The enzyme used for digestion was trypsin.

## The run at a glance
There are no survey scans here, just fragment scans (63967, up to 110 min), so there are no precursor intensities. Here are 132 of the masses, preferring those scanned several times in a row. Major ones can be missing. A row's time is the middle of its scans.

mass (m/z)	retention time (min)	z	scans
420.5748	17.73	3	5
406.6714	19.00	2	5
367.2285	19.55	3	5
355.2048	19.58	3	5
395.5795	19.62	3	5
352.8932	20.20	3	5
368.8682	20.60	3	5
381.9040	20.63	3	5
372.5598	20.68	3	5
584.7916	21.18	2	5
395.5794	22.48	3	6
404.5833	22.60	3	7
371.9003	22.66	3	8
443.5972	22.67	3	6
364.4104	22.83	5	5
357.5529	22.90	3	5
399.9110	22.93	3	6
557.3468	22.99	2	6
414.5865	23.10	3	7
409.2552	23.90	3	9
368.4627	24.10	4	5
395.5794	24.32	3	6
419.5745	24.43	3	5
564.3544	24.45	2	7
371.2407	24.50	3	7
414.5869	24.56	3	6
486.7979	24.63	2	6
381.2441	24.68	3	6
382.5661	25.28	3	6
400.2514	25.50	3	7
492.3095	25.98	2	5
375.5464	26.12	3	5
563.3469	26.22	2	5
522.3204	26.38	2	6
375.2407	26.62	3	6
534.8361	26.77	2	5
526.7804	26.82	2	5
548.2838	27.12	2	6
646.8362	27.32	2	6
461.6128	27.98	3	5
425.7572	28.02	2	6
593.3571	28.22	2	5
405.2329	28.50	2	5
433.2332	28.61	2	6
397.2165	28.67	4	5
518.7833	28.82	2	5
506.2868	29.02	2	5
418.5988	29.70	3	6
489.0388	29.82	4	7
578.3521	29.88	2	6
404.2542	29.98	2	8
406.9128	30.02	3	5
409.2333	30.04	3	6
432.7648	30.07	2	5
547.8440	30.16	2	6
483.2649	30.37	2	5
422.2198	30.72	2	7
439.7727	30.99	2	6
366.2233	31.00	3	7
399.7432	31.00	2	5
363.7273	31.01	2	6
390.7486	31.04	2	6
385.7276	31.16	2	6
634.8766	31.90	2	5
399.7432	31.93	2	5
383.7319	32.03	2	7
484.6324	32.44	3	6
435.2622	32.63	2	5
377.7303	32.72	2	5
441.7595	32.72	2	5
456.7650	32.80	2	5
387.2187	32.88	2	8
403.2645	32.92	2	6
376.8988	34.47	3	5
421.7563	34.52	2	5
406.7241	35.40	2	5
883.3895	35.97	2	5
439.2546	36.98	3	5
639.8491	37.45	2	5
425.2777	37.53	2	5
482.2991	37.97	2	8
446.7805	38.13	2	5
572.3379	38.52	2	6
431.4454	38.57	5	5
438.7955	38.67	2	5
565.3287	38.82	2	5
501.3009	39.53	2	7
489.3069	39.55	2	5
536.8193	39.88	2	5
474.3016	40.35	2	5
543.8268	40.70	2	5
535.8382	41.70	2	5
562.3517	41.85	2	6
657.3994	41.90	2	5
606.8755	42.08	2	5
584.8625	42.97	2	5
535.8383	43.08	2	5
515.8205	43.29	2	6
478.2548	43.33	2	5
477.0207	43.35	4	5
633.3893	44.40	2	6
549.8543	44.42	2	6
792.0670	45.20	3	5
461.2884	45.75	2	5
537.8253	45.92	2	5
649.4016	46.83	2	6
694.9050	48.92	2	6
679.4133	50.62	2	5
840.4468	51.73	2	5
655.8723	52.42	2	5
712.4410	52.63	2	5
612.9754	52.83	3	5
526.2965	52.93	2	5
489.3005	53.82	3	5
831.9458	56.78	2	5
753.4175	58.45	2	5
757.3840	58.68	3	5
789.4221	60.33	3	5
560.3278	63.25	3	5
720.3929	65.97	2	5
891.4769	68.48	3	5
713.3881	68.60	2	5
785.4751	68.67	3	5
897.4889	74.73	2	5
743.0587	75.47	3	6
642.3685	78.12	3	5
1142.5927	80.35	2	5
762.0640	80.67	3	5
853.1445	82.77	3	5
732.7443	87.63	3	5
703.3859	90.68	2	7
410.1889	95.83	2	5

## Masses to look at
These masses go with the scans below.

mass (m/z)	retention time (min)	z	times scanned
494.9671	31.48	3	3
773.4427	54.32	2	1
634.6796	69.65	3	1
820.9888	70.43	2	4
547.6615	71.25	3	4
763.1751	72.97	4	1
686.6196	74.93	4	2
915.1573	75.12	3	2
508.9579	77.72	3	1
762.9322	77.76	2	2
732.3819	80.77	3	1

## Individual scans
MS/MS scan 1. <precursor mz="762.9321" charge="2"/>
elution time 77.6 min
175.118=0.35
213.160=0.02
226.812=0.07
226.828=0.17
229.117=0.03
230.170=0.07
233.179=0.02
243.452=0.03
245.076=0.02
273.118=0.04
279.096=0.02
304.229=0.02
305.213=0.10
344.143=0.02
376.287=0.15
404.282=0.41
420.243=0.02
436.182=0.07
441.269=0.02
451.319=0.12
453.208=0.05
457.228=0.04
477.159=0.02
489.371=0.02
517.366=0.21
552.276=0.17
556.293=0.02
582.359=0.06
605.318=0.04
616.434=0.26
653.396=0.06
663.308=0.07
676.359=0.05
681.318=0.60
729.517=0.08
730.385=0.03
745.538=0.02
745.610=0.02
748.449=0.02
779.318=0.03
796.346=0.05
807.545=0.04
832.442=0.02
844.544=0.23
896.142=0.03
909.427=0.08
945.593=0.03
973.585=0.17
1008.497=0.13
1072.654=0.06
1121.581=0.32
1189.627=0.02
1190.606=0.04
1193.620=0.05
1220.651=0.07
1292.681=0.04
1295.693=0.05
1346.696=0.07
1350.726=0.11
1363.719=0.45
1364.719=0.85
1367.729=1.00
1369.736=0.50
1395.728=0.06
What each peak is:
ion	m/z
y1	175.118
y3	453.208
y4	552.276
y5	681.318
y6	796.346
y7	909.427
y8	1008.497
y9	1121.581
b1	404.282
b2	517.366
b3	616.434
b4	729.517
b5	844.544
b6	973.585
b7	1072.654
y2-NH3	273.118
y3-NH3	436.182
y5-H2O	663.308
y6-NH3	779.318
a1	376.287
a2	489.371
a6	945.593
int. IV	213.160
int. LD	229.117
int. DE	245.076
int. YD	279.096
int. DEV	344.143
int. IVLD	441.269
int. VLDE	457.228
tag ion	305.213
Interpretation: [+304.2071]-VIVLDEVYDR
Posterior probability: 99%

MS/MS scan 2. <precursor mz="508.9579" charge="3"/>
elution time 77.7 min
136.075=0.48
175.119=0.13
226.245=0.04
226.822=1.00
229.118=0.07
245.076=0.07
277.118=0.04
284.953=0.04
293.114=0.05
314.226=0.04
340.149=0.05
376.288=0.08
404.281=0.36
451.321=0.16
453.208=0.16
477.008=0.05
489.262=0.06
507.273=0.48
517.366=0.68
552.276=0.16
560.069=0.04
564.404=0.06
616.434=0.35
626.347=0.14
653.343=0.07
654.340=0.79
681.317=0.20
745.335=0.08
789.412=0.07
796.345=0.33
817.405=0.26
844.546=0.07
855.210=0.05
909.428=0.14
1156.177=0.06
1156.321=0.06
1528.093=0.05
The same neutral mass as scan 1, in a different charge state and at about the same time. Shared peaks include scan 1's b3, b5, y1, y3, y4, y5, y6 and y7.
What each peak is:
ion	m/z
y1	175.119
y3	453.208
y4	552.276
y5	681.317
y6	796.345
y7	909.428
b1	404.281
b2	517.366
b3	616.434
b5	844.546
a1	376.288
int. LD	229.118
int. DE	245.076
Imm-Y	136.075
Interpretation: [+304.2071]-VIVLDEVYDR
Posterior probability: 99%

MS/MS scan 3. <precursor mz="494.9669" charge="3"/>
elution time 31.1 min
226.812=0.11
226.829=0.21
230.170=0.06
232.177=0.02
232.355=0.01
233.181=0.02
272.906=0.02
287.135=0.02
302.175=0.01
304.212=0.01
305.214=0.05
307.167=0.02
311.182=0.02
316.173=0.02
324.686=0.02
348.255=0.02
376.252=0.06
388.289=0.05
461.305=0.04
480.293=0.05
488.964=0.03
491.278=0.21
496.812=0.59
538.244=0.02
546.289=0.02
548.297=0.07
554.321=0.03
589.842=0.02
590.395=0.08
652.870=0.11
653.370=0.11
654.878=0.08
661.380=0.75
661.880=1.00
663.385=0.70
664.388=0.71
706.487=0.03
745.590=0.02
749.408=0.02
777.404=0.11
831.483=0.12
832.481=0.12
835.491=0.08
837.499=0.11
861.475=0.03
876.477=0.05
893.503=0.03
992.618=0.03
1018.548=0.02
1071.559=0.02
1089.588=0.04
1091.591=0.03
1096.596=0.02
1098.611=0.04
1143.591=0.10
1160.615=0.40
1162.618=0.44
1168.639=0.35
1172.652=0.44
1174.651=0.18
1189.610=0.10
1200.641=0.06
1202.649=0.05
What each peak is:
ion	m/z
y2++	304.212
y3	706.487
y6	992.618
y6++	496.812
y7++	554.321
b1	376.252
b2	491.278
b3	548.297
b5	777.404
b6	876.477
y2-NH3	590.395
a1	348.255
a5	749.408
parent-H2O+++	488.964
tag ion	305.214
Interpretation: [+304.2071]-ADGTQVK[+304.2071]R
Posterior probability: 95%

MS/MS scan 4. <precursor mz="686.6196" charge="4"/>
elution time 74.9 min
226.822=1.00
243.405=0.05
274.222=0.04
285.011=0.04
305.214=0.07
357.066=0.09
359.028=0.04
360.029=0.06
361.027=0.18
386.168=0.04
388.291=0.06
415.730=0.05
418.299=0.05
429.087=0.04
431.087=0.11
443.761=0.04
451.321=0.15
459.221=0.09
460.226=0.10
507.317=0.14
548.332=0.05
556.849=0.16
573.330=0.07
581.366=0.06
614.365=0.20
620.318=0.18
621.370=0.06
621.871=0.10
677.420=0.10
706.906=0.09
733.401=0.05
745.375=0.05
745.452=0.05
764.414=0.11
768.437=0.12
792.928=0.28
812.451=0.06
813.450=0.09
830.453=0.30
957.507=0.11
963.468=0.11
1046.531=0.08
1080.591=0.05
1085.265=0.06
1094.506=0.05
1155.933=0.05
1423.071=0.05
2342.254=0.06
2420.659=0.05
What each peak is:
ion	m/z
y6	620.318
y7	733.401
y8	830.453
y8++	415.730
y10	1046.531
b3++	507.317
b4++	556.849
b5++	614.365
b7++	706.906
b8++	764.414
b9++	792.928
b12++	957.507
y8-H2O	812.451
b4-NH3++	548.332
tag ion	305.214
Interpretation: [+304.2071]-EFK[+304.2071]VDGQDGITDPIGMSGIR
Posterior probability: 99%

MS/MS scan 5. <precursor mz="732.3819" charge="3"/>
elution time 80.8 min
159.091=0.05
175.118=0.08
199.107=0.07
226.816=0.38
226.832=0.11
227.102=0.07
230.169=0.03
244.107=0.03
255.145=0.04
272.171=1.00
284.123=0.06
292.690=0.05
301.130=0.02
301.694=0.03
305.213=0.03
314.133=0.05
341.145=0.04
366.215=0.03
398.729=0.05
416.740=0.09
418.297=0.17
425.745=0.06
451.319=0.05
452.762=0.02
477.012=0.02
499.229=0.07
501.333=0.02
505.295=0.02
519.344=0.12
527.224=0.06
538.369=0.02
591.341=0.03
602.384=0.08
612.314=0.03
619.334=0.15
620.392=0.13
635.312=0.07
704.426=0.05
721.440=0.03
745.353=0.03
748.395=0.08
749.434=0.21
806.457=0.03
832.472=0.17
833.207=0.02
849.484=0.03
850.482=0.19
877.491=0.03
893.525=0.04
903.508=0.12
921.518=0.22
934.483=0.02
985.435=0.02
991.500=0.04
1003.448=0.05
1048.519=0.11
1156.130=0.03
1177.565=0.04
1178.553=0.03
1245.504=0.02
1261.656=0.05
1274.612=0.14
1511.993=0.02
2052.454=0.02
What each peak is:
ion	m/z
y1	175.118
y2	272.171
y5	635.312
y6	748.395
y7	934.483
y8	991.500
y9	1048.519
y10	1177.565
y11	1274.612
b1	418.297
b2	519.344
b3	620.392
b4	749.434
b5	850.482
b6	921.518
b10	1261.656
y2-NH3	255.145
b2-H2O	501.333
b3-H2O	602.384
b5-H2O	832.472
b6-H2O	903.508
a4	721.440
a6	893.525
int. PE-CO	199.107
int. PE	227.102
int. GW	244.107
int. PEG	284.123
int. GGW	301.130
int. TDP	314.133
int. PEGG	341.145
int. PEGGW	527.224
Imm-W	159.091
tag ion	305.213
Interpretation: [+304.2071]-ITTETAPEGGWIFTDPR
Posterior probability: 99%

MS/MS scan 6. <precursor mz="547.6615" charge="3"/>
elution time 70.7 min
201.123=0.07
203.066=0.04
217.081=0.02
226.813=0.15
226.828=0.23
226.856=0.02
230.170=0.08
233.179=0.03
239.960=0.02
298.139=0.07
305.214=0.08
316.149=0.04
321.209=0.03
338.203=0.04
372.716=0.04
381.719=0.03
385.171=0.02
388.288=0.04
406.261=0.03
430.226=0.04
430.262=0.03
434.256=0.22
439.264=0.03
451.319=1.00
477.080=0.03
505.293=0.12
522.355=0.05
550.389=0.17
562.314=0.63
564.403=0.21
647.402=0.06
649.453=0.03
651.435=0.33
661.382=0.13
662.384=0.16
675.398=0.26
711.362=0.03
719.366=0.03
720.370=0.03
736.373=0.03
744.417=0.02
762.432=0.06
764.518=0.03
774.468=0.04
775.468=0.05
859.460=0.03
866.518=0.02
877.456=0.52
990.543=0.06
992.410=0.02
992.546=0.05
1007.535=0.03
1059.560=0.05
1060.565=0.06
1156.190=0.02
What each peak is:
ion	m/z
y1	451.319
y2	564.403
y3	651.435
y4	764.518
b1	434.256
b2	505.293
b3	562.314
b4	675.398
b5	762.432
b6	877.456
b7	990.543
b5-H2O	744.417
b8-H2O	1059.560
a1	406.261
a4	647.402
int. LS	201.123
int. SD	203.066
int. LSD-H2O	298.139
int. LSD	316.149
tag ion	305.214
b8-H2O iso1	1060.565
Interpretation: [+304.2071]-EAGLSDLSLK[+304.2071]
Posterior probability: 99%

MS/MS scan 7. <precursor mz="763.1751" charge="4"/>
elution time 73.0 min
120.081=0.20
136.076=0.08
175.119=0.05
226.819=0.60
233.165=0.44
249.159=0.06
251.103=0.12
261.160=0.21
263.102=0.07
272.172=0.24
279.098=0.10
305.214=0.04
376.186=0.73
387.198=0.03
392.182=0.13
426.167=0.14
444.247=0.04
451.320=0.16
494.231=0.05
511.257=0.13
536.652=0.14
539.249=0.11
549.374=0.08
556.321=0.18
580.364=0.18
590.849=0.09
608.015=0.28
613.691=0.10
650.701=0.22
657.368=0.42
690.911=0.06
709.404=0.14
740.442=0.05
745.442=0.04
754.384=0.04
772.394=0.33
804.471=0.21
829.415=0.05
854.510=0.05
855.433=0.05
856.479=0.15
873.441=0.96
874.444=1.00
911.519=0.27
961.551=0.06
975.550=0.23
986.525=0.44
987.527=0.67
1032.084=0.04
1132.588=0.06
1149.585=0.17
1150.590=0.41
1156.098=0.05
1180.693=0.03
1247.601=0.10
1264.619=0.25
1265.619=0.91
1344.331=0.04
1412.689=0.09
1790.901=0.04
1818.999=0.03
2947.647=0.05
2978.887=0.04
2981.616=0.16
What each peak is:
ion	m/z
y1	451.320
y2	580.364
y3	709.404
y4	856.479
b5	1180.693
b5++	590.849
b7++	690.911
b8++	740.442
b9++	804.471
b9+++	536.652
b11++	911.519
b11+++	608.015
b12++	975.550
b12+++	650.701
b13++	1032.084
Imm-F	120.081
tag ion	305.214
Interpretation: [+304.2071]-K[+304.2071]RGDDVTVQVDQIMFEEK[+304.2071]
Posterior probability: 99%

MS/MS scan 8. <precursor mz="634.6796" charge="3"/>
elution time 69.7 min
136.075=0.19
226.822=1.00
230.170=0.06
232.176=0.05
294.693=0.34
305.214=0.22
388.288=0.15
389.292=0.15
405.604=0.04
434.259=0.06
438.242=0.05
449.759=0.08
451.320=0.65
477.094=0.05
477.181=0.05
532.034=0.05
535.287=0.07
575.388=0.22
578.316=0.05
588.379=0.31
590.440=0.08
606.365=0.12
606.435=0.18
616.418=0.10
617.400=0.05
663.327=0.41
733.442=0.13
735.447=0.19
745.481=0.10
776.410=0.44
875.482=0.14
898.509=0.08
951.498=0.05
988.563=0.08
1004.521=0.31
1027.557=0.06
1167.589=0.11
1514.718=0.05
What each peak is:
ion	m/z
y1	451.320
y2	588.379
y2++	294.693
y3	735.447
y4	898.509
y4++	449.759
y5	1027.557
b1	434.259
b4	663.327
b5	776.410
b6	875.482
b7	1004.521
b8	1167.589
Imm-Y	136.075
tag ion	305.214
Interpretation: [+304.2071]-EGGDLVEYFHK[+304.2071]
Posterior probability: 99%

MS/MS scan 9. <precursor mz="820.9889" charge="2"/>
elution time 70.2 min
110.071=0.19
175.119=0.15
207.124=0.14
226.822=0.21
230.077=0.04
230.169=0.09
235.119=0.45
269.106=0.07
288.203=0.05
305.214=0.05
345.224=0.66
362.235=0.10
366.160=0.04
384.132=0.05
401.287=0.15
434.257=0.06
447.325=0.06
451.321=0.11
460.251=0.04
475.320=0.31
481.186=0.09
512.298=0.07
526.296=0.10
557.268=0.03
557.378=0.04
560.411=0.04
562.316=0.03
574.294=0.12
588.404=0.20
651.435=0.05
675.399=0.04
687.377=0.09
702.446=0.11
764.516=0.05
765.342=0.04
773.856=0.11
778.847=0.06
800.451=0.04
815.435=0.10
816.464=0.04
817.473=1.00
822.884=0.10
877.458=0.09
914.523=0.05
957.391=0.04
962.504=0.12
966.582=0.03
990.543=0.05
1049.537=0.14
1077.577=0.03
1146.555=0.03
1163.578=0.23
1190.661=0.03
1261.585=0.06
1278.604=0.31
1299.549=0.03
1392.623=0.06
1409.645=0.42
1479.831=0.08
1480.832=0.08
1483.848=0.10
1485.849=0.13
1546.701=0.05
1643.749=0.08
The same neutral mass as scan 6, at another charge and at about the same time. Shared peaks include that scan's b1, b3, b4, b6, b7, y1, y3 and y4.
What each peak is:
ion	m/z
y1	451.321
y3	651.435
y4	764.516
y6	966.582
b1	434.257
b3	562.316
b4	675.399
b6	877.458
b7	990.543
b8	1077.577
b9	1190.661
tag ion	305.214
Interpretation: [+304.2071]-EAGLSDLSLK[+304.2071]
Posterior probability: 90%

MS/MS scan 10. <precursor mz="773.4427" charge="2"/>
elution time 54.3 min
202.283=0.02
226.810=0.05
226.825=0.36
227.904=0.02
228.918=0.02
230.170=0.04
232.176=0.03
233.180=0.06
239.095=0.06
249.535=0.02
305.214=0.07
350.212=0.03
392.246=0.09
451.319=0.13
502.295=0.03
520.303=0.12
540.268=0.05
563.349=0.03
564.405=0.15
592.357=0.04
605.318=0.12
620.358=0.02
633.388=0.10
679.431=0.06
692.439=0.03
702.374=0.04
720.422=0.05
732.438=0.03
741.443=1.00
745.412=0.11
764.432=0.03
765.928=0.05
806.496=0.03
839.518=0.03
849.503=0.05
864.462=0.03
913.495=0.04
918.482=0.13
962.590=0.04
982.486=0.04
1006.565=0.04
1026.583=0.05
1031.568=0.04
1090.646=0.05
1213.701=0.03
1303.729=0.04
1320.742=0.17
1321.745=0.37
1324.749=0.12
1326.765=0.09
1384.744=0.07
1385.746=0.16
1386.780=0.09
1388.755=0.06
What each peak is:
ion	m/z
y1	451.319
y2	564.405
y3	679.431
y5	913.495
y6	1026.583
b1	392.246
b2	520.303
b3	633.388
b4	720.422
b6	982.486
y5-CH4SO	849.503
y6-CH4SO	962.590
y7-CH4SO	1090.646
b2-H2O	502.295
b6-CH4SO	918.482
b7-CH4SO	1031.568
parent-CH4SO++	741.443
parent-H2O++	764.432
tag ion	305.214
Interpretation: [+304.2071]-SQLSM[+15.9949]DLK[+304.2071]
Posterior probability: 99%

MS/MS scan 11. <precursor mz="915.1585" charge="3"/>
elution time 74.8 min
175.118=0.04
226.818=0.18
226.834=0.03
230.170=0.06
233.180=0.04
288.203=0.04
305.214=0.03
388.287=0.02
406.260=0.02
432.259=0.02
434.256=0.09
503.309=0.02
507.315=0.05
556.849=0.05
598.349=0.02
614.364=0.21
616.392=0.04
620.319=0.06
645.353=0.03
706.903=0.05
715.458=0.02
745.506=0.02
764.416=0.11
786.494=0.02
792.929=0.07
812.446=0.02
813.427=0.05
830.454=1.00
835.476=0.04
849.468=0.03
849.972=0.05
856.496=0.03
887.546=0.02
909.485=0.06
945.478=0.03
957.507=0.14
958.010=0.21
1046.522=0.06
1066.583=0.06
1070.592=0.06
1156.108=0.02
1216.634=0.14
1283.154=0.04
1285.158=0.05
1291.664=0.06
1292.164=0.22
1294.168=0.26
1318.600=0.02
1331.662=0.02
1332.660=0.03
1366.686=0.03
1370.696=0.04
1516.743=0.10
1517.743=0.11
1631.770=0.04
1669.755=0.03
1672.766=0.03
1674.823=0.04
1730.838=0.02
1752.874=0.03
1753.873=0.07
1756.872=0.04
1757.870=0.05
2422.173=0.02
The same neutral mass as scan 4, in a different charge state and at about the same time. Shared peaks include that scan's b5++, b7++, b8++, b9++, b12++, y6, y8 and y10.
What each peak is:
ion	m/z
y1	175.118
y2	288.203
y4	432.259
y6	620.319
y8	830.454
y9	945.478
y10	1046.522
y12	1216.634
y13	1331.662
y15	1516.743
y16	1631.770
y17	1730.838
b1	434.256
b3++	507.315
b4++	556.849
b5++	614.364
b7++	706.903
b8++	764.416
b9++	792.929
b10++	849.468
b12++	957.507
b19++	1285.158
y8-H2O	812.446
y8-NH3	813.427
a1	406.260
parent-NH3+++	909.485
tag ion	305.214
b10++ iso1	849.972
b12++ iso1	958.010
y13 iso1	1332.660
y15 iso1	1517.743
Interpretation: [+304.2071]-EFK[+304.2071]VDGQDGITDPIGMSGIR
Posterior probability: 99%

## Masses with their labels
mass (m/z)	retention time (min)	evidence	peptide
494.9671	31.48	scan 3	[+304.2071]-ADGTQVK[+304.2071]R
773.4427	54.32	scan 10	[+304.2071]-SQLSM[+15.9949]DLK[+304.2071]
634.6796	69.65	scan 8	[+304.2071]-EGGDLVEYFHK[+304.2071]
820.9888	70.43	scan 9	[+304.2071]-EAGLSDLSLK[+304.2071]
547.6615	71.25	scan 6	[+304.2071]-EAGLSDLSLK[+304.2071]
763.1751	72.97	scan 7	[+304.2071]-K[+304.2071]RGDDVTVQVDQIMFEEK[+304.2071]
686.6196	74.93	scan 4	[+304.2071]-EFK[+304.2071]VDGQDGITDPIGMSGIR
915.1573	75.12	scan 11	[+304.2071]-EFK[+304.2071]VDGQDGITDPIGMSGIR
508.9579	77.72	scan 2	[+304.2071]-VIVLDEVYDR
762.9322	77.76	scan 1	[+304.2071]-VIVLDEVYDR
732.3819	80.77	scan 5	[+304.2071]-ITTETAPEGGWIFTDPR